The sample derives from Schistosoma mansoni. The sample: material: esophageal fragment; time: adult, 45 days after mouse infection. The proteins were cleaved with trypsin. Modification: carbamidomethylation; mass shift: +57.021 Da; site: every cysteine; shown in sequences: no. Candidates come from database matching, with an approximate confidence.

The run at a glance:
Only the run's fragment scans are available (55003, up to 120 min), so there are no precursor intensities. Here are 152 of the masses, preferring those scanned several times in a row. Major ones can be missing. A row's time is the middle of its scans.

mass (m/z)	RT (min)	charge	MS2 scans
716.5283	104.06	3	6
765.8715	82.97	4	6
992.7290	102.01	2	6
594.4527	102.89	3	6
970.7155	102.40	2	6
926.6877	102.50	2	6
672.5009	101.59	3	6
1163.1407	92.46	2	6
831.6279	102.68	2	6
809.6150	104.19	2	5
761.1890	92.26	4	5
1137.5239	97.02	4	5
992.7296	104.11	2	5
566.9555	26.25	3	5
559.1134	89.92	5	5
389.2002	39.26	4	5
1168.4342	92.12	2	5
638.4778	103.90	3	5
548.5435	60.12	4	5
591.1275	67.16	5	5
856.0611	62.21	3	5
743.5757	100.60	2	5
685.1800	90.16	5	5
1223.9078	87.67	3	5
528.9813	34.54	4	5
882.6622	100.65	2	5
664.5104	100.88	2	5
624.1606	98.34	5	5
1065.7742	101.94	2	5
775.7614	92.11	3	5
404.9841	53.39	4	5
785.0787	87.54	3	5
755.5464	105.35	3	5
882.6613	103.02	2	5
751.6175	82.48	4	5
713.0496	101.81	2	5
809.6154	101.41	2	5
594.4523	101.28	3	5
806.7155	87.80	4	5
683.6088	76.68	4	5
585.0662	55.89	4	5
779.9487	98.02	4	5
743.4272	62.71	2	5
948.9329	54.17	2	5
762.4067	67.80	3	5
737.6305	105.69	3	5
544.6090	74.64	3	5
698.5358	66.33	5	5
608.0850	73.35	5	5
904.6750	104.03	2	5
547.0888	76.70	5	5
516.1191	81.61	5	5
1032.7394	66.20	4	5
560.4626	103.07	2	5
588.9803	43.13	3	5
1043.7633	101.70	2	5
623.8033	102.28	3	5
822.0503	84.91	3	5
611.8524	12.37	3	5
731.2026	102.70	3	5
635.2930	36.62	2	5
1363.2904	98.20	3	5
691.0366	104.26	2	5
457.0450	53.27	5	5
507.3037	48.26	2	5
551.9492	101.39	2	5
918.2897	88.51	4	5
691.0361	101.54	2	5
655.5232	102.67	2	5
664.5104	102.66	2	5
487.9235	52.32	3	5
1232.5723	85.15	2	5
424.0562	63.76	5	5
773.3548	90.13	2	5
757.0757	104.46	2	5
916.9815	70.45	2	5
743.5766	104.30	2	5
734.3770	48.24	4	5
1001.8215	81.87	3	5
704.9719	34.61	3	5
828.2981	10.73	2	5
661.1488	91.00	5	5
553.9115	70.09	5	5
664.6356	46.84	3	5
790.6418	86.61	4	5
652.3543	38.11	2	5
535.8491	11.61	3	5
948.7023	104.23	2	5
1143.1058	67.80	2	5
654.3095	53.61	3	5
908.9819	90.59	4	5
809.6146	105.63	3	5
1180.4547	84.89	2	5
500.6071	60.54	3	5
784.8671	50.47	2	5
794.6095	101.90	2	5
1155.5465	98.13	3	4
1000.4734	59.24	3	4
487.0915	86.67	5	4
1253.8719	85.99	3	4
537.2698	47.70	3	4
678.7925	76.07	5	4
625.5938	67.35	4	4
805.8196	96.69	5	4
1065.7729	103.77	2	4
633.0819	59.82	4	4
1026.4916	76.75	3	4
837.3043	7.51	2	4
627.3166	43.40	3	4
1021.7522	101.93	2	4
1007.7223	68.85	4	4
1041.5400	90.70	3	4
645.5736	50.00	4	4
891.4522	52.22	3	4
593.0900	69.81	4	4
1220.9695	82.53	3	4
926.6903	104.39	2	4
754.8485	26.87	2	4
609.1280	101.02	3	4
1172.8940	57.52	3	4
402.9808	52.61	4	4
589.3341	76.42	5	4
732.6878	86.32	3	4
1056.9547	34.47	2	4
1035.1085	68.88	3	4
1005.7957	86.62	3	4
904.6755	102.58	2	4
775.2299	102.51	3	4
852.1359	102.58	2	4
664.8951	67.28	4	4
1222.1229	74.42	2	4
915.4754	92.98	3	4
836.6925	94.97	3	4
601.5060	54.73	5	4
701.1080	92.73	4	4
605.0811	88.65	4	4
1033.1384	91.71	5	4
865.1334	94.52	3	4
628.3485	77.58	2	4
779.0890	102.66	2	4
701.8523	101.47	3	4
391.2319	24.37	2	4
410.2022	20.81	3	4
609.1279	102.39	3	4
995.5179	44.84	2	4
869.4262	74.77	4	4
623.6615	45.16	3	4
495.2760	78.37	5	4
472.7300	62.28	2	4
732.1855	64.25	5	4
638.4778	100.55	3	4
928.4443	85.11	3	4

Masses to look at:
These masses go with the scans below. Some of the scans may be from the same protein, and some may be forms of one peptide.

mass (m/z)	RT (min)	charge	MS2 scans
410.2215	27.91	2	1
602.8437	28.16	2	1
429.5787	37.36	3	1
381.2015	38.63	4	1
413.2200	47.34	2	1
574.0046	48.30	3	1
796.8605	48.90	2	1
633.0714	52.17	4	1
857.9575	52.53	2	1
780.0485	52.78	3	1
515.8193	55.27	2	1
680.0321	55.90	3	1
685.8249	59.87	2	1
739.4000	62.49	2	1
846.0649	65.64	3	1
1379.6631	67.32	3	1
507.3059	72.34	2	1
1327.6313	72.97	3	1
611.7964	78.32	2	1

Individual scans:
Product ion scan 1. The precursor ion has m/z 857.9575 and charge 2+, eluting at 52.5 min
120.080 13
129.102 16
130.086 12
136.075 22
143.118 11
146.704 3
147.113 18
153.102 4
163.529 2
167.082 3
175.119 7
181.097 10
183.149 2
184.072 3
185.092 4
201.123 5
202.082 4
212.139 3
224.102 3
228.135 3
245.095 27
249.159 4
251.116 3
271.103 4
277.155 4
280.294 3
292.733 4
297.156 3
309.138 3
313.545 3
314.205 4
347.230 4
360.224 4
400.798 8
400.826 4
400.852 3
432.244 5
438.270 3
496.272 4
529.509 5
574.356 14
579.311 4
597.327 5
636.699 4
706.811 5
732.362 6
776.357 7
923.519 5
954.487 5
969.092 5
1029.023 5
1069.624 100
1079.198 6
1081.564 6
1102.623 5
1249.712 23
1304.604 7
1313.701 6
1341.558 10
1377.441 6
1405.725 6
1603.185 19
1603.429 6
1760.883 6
Interpretation: GSIGSPM[+15.9949]PGELVTINVK - very likely, 90%
Fragment matches: 129.102 y1-H2O; 130.086 y1-NH3; 147.113 y1; 297.156 b4-H2O; 314.205 int. LVT; 360.224 y3; 574.356 y5; 597.327 int. PGELVT; 1069.624 y10; 1249.712 y12-CH4SO; 1313.701 y12; 1405.725 b15-CH4SO

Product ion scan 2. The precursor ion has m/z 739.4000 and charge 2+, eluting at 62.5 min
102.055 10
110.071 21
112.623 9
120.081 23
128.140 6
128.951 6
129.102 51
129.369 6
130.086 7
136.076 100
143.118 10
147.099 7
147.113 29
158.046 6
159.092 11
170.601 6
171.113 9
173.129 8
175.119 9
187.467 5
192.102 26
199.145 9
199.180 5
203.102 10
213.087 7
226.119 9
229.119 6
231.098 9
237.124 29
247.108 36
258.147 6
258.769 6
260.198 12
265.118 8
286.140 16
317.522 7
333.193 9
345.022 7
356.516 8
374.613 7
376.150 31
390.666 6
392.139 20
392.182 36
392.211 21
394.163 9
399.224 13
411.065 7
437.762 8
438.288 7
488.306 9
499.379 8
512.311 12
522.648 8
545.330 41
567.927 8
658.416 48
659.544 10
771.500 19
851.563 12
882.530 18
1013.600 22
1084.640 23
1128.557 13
Interpretation: YTEANQLLGDIIK - near certain, 99%
Fragment matches: 102.055 Imm-E; 129.102 y1-H2O; 130.086 y1-NH3; 136.076 Imm-Y; 143.118 int. LG-CO; 147.113 y1; 171.113 int. LG; 203.102 int. TE-CO; 213.087 int. TE-H2O; 229.119 int. DI; 231.098 int. TE; 237.124 a2; 247.108 b2-H2O; 260.198 y2; 265.118 b2; 286.140 int. LGD; 376.150 b3-H2O; 394.163 b3; 399.224 int. LLGD; 488.306 y4; 545.330 y5; 658.416 y6; 771.500 y7; 882.530 y8-NH3; 1013.600 y9; 1084.640 y10

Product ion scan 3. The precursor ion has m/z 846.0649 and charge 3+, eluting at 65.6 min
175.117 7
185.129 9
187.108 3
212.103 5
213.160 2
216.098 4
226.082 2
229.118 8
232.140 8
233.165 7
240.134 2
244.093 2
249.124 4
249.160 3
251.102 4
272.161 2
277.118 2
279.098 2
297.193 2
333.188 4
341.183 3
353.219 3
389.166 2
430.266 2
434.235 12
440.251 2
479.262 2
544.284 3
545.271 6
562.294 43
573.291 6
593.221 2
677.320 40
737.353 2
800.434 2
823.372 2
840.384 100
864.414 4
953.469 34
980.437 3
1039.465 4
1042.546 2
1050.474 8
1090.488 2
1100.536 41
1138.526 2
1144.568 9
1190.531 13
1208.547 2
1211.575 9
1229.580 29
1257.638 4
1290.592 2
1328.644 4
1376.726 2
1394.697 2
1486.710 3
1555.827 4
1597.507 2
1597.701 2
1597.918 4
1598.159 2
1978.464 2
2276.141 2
Interpretation: LASSVDYENAGTVEFLYDQTTGR - near certain, 99%
Fragment matches: 175.117 y1; 185.129 b2; 187.108 int. SV; 216.098 int. EN-CO; 226.082 int. EN-H2O; 229.118 int. VE; 232.140 y2; 244.093 int. EN; 249.124 int. EF-CO; 251.102 int. DY-CO; 272.161 b3; 277.118 int. EF; 279.098 int. DY; 333.188 y3; 341.183 b4-H2O; 389.166 int. SSVD; 434.235 y4; 440.251 b5-H2O; 544.284 y5-H2O; 545.271 y5-NH3; 562.294 y5; 573.291 b6; 677.320 y6; 840.384 y7; 953.469 y8; 1050.474 b10; 1100.536 y9; 1190.531 b12-H2O; 1208.547 b12; 1211.575 y10-H2O; 1229.580 y10; 1290.592 b13-NH3; 1328.644 y11; 1486.710 y13

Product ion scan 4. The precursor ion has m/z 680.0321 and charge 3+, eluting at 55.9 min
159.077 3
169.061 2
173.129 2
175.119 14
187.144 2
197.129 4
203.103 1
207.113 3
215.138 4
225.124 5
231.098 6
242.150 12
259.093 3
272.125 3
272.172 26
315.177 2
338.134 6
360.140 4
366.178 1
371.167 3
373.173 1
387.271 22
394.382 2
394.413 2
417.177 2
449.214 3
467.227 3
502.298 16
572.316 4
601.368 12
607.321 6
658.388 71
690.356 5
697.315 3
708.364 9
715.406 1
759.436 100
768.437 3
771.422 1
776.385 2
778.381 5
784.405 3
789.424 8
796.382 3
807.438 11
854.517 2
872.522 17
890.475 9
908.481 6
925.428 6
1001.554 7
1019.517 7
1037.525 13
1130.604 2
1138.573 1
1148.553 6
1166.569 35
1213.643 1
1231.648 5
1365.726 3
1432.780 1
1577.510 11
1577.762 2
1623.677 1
Interpretation: LQVEHTVTEEITGVDLVR - near certain, 99%
Fragment matches: 159.077 int. TG; 175.119 y1; 187.144 int. IT-CO; 197.129 int. IT-H2O; 203.103 int. TE-CO; 215.138 int. IT; 225.124 b2-NH3; 231.098 int. TE; 242.150 b2; 259.093 int. EE; 272.125 int. GVD; 360.140 int. TEE; 366.178 int. VEH; 373.173 int. TGVD; 387.271 y3; 467.227 int. VEHT; 502.298 y4; 601.368 y5; 607.321 b5; 658.388 y6; 690.356 b6-H2O; 708.364 b6; 759.436 y7; 789.424 b7-H2O; 807.438 b7; 854.517 y8-H2O; 872.522 y8; 890.475 b8-H2O; 908.481 b8; 1001.554 y9; 1019.517 b9-H2O; 1037.525 b9; 1130.604 y10; 1138.573 a10; 1148.553 b10-H2O; 1166.569 b10; 1213.643 y11-H2O; 1231.648 y11

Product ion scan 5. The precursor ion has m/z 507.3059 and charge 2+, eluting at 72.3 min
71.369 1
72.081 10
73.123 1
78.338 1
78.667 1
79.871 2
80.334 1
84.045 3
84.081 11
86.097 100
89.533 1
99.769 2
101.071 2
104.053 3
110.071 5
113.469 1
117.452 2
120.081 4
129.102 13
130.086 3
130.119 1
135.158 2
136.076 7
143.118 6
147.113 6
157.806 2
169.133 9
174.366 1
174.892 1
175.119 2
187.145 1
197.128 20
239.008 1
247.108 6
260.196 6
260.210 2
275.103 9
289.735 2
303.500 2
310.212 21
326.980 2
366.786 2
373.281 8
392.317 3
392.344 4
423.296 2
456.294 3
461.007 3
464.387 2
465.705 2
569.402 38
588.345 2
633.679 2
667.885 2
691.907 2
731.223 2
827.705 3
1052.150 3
Interpretation: [-17.0265]-QYGLPVILK - near certain, 99%
Fragment matches: 72.081 Imm-V; 84.045 a1; 84.081 Imm-K-NH3; 86.097 Imm-L/I; 101.071 Imm-Q; 129.102 y1-H2O; 130.086 y1-NH3; 136.076 Imm-Y; 147.113 y1; 169.133 int. PV-CO; 197.128 int. PV; 247.108 a2; 260.196 y2; 275.103 b2; 310.212 int. LPV; 373.281 y3; 423.296 int. LPVI; 569.402 y5

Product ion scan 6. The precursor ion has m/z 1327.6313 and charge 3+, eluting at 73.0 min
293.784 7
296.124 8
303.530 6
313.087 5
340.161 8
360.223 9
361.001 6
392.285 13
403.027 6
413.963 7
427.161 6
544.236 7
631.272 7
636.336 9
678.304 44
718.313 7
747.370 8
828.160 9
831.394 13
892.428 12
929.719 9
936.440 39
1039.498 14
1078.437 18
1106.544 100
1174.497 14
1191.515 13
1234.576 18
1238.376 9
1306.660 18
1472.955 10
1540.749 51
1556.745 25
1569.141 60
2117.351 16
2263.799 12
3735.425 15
Interpretation: SGNADVYENQIPGGQYTNLQFQSYSLGLGDQFENVK - very likely, 90%
Fragment matches: 340.161 int. PGGQ; 360.223 y3; 427.161 b5-H2O; 544.236 b6; 636.336 y5; 747.370 y6-NH3; 936.440 y8; 1078.437 b10; 1106.544 y10; 1174.497 b11-NH3; 1191.515 b11; 1306.660 y12; 1556.745 y14

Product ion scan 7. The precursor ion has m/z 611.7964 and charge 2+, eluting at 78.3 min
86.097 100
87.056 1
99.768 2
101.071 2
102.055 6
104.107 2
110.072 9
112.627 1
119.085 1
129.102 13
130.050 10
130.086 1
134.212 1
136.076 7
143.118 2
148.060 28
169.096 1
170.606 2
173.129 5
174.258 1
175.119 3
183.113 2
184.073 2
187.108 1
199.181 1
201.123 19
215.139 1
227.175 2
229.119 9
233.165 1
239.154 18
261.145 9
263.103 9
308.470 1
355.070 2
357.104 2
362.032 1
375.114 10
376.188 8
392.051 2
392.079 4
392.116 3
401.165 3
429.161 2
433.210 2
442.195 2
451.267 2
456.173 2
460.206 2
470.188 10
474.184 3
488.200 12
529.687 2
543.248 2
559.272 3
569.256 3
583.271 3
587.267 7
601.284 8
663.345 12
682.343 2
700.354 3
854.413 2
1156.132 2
Interpretation: VSGDDLLFDIE - near certain, 99%
Fragment matches: 86.097 Imm-L/I; 102.055 Imm-E; 130.050 y1-H2O; 148.060 y1; 169.096 b2-H2O; 187.108 b2; 199.181 int. LL-CO; 201.123 int. DL-CO; 227.175 int. LL; 229.119 int. DL; 261.145 y2; 263.103 int. FD; 375.114 int. SGDD; 376.188 int. LFD; 401.165 int. GDDL; 456.173 b5-H2O; 474.184 b5; 559.272 a6; 569.256 b6-H2O; 587.267 b6; 682.343 b7-H2O; 700.354 b7

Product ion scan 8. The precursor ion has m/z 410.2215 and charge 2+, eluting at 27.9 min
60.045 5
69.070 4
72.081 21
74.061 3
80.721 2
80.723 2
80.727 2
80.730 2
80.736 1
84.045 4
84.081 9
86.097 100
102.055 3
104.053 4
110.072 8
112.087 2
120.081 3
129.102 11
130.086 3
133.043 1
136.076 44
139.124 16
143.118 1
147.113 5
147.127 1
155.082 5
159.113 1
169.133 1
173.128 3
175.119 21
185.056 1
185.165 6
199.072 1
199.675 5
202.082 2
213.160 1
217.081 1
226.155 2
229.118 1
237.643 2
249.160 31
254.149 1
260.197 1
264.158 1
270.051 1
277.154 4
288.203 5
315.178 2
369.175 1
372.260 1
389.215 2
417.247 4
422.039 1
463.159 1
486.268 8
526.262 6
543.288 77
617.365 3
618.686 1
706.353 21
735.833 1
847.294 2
Interpretation: IYGPVDR - near certain, 98%
Fragment matches: 72.081 Imm-V; 86.097 Imm-L/I; 112.087 Imm-R-NH3; 136.076 Imm-Y; 155.082 int. GP; 175.119 y1; 249.160 a2; 254.149 int. GPV; 277.154 b2; 369.175 int. GPVD; 389.215 y3; 486.268 y4; 526.262 y5-NH3; 543.288 y5; 706.353 y6

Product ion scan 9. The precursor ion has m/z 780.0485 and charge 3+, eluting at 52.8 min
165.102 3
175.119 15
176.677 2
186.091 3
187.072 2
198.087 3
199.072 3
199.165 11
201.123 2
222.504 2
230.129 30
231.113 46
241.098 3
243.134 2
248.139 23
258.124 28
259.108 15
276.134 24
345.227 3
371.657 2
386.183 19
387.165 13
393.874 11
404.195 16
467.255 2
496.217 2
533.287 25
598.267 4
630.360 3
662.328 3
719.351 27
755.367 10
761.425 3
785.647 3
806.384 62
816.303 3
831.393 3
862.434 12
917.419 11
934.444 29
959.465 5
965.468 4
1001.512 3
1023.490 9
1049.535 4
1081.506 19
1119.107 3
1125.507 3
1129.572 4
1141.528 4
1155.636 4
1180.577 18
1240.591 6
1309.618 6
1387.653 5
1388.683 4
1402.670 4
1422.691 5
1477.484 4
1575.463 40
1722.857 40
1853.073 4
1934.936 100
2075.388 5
Interpretation: QFQPDSGRIEVFQSGEGMGIR - near certain, 99%
Fragment matches: 175.119 y1; 187.072 int. GE; 243.134 int. IE; 248.139 a2; 258.124 b2-H2O; 259.108 b2-NH3; 276.134 b2; 345.227 y3; 386.183 b3-H2O; 387.165 b3-NH3; 404.195 b3; 533.287 y5; 598.267 b5-H2O; 662.328 y6; 719.351 y7; 806.384 y8; 917.419 y9-NH3; 934.444 y9; 959.465 y18-NH3++; 1023.490 y19-NH3++; 1081.506 y10; 1141.528 b10-NH3; 1180.577 y11; 1240.591 b11-NH3; 1309.618 y12; 1387.653 b12-NH3; 1422.691 y13; 1722.857 y16; 1934.936 y18

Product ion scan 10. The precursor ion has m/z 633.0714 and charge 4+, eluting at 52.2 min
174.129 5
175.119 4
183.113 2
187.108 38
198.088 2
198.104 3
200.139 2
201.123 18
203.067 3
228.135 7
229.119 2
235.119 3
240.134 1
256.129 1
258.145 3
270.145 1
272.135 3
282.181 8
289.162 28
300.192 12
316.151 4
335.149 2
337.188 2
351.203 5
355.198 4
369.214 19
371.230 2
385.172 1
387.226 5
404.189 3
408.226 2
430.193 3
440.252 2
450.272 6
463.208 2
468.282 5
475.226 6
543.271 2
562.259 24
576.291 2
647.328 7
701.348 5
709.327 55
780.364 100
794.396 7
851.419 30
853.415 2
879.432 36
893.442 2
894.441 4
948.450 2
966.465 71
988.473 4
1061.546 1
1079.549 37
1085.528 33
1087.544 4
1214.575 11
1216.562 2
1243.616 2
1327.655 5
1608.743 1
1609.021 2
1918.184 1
Interpretation: SLSDLNLSQDKIEPHGFAIQCR at M+1 - near certain, 98%
Fragment matches: 175.119 y1; 183.113 b2-H2O; 201.123 b2; 270.145 b3-H2O; 335.149 y2; 385.172 b4-H2O; 463.208 y3; 543.271 y9++; 576.291 y4; 647.328 y5; 794.396 y6; 851.419 y7; 893.442 y15++; 988.473 y8; 1085.528 y9; 1214.575 y10; 1327.655 y11

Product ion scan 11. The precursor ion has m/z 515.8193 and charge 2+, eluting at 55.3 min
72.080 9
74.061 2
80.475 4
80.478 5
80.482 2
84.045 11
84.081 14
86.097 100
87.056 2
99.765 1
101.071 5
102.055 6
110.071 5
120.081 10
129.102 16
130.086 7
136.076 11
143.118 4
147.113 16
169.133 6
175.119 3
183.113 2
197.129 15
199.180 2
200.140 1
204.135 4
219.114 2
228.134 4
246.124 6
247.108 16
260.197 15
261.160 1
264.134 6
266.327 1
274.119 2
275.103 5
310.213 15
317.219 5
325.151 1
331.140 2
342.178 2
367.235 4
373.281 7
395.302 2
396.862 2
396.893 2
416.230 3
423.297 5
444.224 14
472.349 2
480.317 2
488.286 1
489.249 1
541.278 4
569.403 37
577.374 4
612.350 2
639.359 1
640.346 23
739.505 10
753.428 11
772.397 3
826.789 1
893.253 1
Compared with scan 5, this peptide measures about 17.03 Da heavier. Shared peaks include scan 5's y1, y2, y3 and y5.
Interpretation: QYGLPVILK - near certain, 99%
Fragment matches: 72.080 Imm-V; 84.045 Imm-Q-NH3; 84.081 Imm-K-NH3; 86.097 Imm-L/I; 101.071 a1; 129.102 y1-H2O; 130.086 y1-NH3; 136.076 Imm-Y; 147.113 y1; 169.133 int. PV-CO; 197.129 int. PV; 260.197 y2; 264.134 a2; 274.119 b2-H2O; 275.103 b2-NH3; 310.213 int. LPV; 331.140 b3-H2O; 367.235 int. GLPV; 373.281 y3; 423.297 int. LPVI; 444.224 b4-H2O; 472.349 y4; 541.278 b5-H2O; 569.403 y5; 640.346 b6-H2O; 739.505 y7; 753.428 b7-H2O

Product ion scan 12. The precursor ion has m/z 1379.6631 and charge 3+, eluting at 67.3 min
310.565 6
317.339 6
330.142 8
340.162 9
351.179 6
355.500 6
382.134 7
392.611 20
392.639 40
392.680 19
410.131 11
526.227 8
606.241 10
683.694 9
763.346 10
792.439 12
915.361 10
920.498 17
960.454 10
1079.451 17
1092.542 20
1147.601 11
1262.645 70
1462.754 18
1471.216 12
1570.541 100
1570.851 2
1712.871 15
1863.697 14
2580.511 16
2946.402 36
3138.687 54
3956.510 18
Relative to scan 6, the neutral mass is about 156.10 Da heavier. Shifted by that mass: scan 6's y5 to 792.439 (y6 here), y8 to 1092.542 (y9 here), y10 to 1262.645 (y11 here), y12 to 1462.754 (y13 here), y14 to 1712.871 (y15 here).
Interpretation: SGNADVYENQIPGGQYTNLQFQSYSLGLGDQFENVKR - toss-up, 60%; other - toss-up, 40%
Fragment matches: 330.142 b4; 340.162 int. PGGQ; 526.227 b6-H2O; 792.439 y6; 920.498 y7; 1092.542 y9; 1262.645 y11; 1462.754 y13; 1712.871 y15; 2946.402 y26

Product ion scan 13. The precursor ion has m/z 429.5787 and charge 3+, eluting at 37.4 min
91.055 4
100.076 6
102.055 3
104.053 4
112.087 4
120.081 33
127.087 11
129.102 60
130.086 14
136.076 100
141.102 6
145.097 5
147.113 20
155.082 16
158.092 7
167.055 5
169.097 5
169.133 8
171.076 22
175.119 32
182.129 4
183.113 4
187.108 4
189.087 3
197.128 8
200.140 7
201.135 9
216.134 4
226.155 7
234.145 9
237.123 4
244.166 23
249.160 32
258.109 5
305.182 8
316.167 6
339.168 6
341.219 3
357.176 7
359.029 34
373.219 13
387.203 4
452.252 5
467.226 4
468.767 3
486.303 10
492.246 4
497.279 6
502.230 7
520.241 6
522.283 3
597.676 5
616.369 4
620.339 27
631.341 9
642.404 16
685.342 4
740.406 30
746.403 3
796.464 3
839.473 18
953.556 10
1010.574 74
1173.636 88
Relative to scan 8, this peptide measures about 467.29 Da heavier. Shared peaks include scan 8's y1. Shifted by that mass: scan 8's y4 to 953.556 (y8 here), y5 to 1010.574 (y9 here), y6 to 1173.636 (y10 here).
Interpretation: IYGPVDRLPTR - near certain, 99%
Fragment matches: 112.087 Imm-R-NH3; 127.087 int. GP-CO; 136.076 Imm-Y; 155.082 int. GP; 158.092 y1-NH3; 169.133 int. PV-CO; 175.119 y1; 197.128 int. PV; 249.160 a2; 316.167 b3-H2O; 373.219 y3; 468.767 y8-NH3++; 486.303 y4; 497.279 b9-H2O++; 642.404 y5; 740.406 y6-NH3; 839.473 y7-NH3; 953.556 y8; 1010.574 y9; 1173.636 y10

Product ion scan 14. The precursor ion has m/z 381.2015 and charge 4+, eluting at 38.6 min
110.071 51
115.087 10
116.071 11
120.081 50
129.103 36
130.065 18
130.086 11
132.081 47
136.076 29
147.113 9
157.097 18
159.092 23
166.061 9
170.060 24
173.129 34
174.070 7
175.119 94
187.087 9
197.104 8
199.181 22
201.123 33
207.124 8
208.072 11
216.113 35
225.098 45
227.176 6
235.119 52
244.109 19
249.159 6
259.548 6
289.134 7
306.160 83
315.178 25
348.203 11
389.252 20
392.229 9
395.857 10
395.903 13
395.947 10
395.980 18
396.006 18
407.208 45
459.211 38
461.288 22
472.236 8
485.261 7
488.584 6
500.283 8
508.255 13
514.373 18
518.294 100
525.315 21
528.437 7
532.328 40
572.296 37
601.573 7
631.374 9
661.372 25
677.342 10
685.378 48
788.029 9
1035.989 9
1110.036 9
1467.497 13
Interpretation: SHPHLLITDTTMR - near certain, 99%
Fragment matches: 110.071 Imm-H; 175.119 y1; 197.104 a2; 225.098 b2; 289.134 y2-NH3; 306.160 y2; 348.203 int. PHL; 407.208 y3; 459.211 b4; 461.288 int. PHLL; 485.261 int. HPHL; 508.255 y4; 572.296 b5; 685.378 b6

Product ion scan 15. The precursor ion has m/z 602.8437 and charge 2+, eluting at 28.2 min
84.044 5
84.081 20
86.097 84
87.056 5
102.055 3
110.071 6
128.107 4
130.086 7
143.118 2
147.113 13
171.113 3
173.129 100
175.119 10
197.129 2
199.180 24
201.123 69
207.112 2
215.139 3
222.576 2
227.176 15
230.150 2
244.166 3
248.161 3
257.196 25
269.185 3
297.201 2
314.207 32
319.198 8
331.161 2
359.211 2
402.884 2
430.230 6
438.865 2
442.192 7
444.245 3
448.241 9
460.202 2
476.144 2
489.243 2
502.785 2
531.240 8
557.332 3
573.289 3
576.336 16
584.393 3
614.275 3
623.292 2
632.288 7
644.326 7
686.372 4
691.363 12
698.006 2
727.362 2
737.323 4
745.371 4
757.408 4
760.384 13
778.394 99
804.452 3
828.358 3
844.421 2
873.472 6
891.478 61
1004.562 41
Interpretation: SILISDKEATK - near certain, 99%
Fragment matches: 84.044 Imm-E-H2O; 84.081 Imm-K-NH3; 86.097 Imm-L/I; 102.055 Imm-E; 130.086 y1-NH3; 147.113 y1; 173.129 a2; 199.180 int. IL-CO; 201.123 b2; 227.176 int. IL; 230.150 y2-H2O; 248.161 y2; 314.207 b3; 319.198 y3; 331.161 int. SDK; 430.230 y4-H2O; 444.245 int. ISDK; 448.241 y4; 460.202 int. SDKE; 502.785 y9++; 576.336 y5; 691.363 y6; 760.384 y7-H2O; 778.394 y7; 873.472 y8-H2O; 891.478 y8; 1004.562 y9

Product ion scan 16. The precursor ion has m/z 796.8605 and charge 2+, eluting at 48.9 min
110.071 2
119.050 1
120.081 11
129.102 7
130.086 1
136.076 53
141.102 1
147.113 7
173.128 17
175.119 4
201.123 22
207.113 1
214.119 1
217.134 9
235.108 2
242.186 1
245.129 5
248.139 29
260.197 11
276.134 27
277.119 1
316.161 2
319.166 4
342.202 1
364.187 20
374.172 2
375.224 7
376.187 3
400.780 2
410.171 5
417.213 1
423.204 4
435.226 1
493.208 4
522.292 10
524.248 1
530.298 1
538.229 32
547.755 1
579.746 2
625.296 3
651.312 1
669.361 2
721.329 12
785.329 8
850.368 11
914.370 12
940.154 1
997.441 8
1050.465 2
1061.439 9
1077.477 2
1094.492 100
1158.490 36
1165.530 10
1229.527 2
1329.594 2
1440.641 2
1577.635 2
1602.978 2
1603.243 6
Interpretation: SLYAPFECTTTM[+15.9949]R - near certain, 99%
Fragment matches: 120.081 Imm-F; 136.076 Imm-Y; 173.128 a2; 175.119 y1; 201.123 b2; 364.187 b3; 374.172 int. PFE; 417.213 b4-H2O; 423.204 y3; 435.226 b4; 524.248 y4; 579.746 y9++; 625.296 y5; 721.329 y6-CH4SO; 785.329 y6; 850.368 y7-CH4SO; 914.370 y7; 997.441 y8-CH4SO; 1061.439 y8; 1094.492 y9-CH4SO; 1158.490 y9; 1165.530 y10-CH4SO; 1229.527 y10

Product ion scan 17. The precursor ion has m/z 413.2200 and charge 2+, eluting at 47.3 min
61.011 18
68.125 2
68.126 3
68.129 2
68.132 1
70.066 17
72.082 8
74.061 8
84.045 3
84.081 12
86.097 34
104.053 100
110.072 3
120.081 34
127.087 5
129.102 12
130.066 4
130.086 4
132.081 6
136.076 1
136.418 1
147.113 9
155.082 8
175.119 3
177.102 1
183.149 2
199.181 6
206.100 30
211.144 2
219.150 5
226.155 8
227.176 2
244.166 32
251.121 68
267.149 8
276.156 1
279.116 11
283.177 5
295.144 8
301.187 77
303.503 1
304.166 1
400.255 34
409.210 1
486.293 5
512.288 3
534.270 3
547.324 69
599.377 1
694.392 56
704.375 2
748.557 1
Interpretation: MFFVGPK - near certain, 99%
Fragment matches: 70.066 Imm-P; 72.082 Imm-V; 84.081 Imm-K-NH3; 104.053 Imm-M; 120.081 Imm-F; 127.087 int. GP-CO; 129.102 y1-H2O; 130.086 y1-NH3; 147.113 y1; 155.082 int. GP; 226.155 y2-H2O; 244.166 y2; 251.121 a2; 267.149 int. FF-CO; 279.116 b2; 283.177 y3-H2O; 295.144 int. FF; 301.187 y3; 304.166 int. FVG; 400.255 y4; 547.324 y5; 694.392 y6

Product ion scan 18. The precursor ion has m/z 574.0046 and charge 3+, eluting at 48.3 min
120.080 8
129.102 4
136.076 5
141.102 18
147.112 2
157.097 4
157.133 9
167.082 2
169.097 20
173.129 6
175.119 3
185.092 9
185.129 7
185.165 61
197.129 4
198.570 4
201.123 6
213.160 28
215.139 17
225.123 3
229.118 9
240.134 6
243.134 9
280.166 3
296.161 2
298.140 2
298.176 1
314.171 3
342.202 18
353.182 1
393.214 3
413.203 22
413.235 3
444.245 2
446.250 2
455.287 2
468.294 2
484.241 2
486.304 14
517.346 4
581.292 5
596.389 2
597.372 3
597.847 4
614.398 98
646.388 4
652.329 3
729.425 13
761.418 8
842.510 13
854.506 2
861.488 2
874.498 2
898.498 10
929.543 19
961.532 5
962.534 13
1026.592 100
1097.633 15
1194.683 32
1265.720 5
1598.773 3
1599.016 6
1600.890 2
Interpretation: LVEIAPAPSLDPTIRK - near certain, 99%
Fragment matches: 129.102 y1-H2O; 141.102 int. AP-CO; 147.112 y1; 157.097 int. PS-CO; 157.133 int. IA-CO; 167.082 int. PS-H2O; 169.097 int. AP; 173.129 int. SL-CO; 185.092 int. PS; 185.129 int. IA; 185.165 a2; 197.129 int. TI-H2O; 201.123 int. SL; 213.160 b2; 215.139 int. TI; 225.123 int. EI-H2O; 229.118 int. VE; 240.134 int. APA; 243.134 int. EI; 280.166 int. PSL-H2O; 296.161 int. EIA-H2O; 298.176 int. PSL; 314.171 int. EIA; 342.202 b3; 353.182 int. PAPS; 413.203 int. PSLD; 455.287 b4; 468.294 int. PTIR; 517.346 y4; 581.292 int. PAPSLD; 596.389 y5-H2O; 597.372 y5-NH3; 597.847 y11++; 614.398 y5; 729.425 y6; 842.510 y7; 929.543 y8; 1026.592 y9; 1097.633 y10; 1194.683 y11; 1265.720 y12

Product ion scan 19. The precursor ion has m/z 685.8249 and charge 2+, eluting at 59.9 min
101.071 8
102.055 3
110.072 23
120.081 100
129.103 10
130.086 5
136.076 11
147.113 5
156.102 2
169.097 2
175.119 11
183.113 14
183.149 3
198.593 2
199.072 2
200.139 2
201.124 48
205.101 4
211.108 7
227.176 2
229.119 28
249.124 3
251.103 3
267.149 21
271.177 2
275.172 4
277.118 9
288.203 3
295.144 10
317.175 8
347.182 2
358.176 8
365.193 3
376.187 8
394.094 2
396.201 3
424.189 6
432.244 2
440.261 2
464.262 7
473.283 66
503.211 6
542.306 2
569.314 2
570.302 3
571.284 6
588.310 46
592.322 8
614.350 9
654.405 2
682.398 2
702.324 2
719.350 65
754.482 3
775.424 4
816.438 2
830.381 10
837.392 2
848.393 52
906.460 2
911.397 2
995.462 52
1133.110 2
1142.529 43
Interpretation: EVFFEMN[+0.9840]GQLR - near certain, 99%
Fragment matches: 101.071 Imm-Q; 102.055 a1; 120.081 Imm-F; 175.119 y1; 201.124 a2; 211.108 b2-H2O; 229.119 b2; 249.124 int. FE-CO; 267.149 int. FF-CO; 271.177 y2-NH3; 277.118 int. FE; 288.203 y2; 295.144 int. FF; 358.176 b3-H2O; 376.187 b3; 424.189 int. FFE; 473.283 y4; 571.284 y5-NH3; 588.310 y5; 702.324 y6-NH3; 719.350 y6; 830.381 y7-H2O; 848.393 y7; 995.462 y8; 1142.529 y9

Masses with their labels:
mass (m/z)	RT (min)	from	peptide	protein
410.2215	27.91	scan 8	IYGPVDR	Pyruvate carboxylase (A0A3Q0KND4)
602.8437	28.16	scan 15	SILISDKEATK	Pyruvate carboxylase (A0A3Q0KND4)
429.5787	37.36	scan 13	IYGPVDRLPTR	Pyruvate carboxylase (A0A3Q0KND4)
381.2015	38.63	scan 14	SHPHLLITDTTMR	Pyruvate carboxylase (A0A3Q0KND4)
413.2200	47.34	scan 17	MFFVGPK	Pyruvate carboxylase (A0A3Q0KND4)
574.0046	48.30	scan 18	LVEIAPAPSLDPTIRK	Pyruvate carboxylase (A0A3Q0KND4)
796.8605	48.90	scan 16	SLYAPFECTTTM[+15.9949]R	Pyruvate carboxylase (A0A3Q0KND4)
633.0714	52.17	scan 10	SLSDLNLSQDKIEPHGFAIQCR at M+1	Pyruvate carboxylase (A0A3Q0KND4)
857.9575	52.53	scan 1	GSIGSPM[+15.9949]PGELVTINVK	Pyruvate carboxylase (A0A3Q0KND4)
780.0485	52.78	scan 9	QFQPDSGRIEVFQSGEGMGIR	Pyruvate carboxylase (A0A3Q0KND4)
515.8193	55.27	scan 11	QYGLPVILK	Pyruvate carboxylase (A0A3Q0KND4)
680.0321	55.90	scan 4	LQVEHTVTEEITGVDLVR	Pyruvate carboxylase (A0A3Q0KND4)
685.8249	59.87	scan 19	EVFFEMN[+0.9840]GQLR	Pyruvate carboxylase (A0A3Q0KND4)
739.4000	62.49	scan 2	YTEANQLLGDIIK	Pyruvate carboxylase (A0A3Q0KND4)
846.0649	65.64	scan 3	LASSVDYENAGTVEFLYDQTTGR	Pyruvate carboxylase (A0A3Q0KND4)
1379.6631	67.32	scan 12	SGNADVYENQIPGGQYTNLQFQSYSLGLGDQFENVKR (uncertain)	Pyruvate carboxylase (A0A3Q0KND4), if the peptide is right
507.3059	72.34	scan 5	[-17.0265]-QYGLPVILK	Pyruvate carboxylase (A0A3Q0KND4)
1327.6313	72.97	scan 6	SGNADVYENQIPGGQYTNLQFQSYSLGLGDQFENVK	Pyruvate carboxylase (A0A3Q0KND4)
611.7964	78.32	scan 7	VSGDDLLFDIE	Pyruvate carboxylase (A0A3Q0KND4)

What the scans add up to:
- Scans 1, 2, 3, 4, 5, 6, 7, 8, 9, 10, 11, 13, 14, 15, 16, 17, 18 and 19: 17 peptides of Pyruvate carboxylase (A0A3Q0KND4). These scans cover residues 193-201, 281-296, 305-327, 337-354, 364-385, 394-414, 568-580, 852-900, 903-915, 1035-1052, 1084-1105, 1119-1135 and 1177-1187 of its 1187 residues. Scan 12 may belong here too.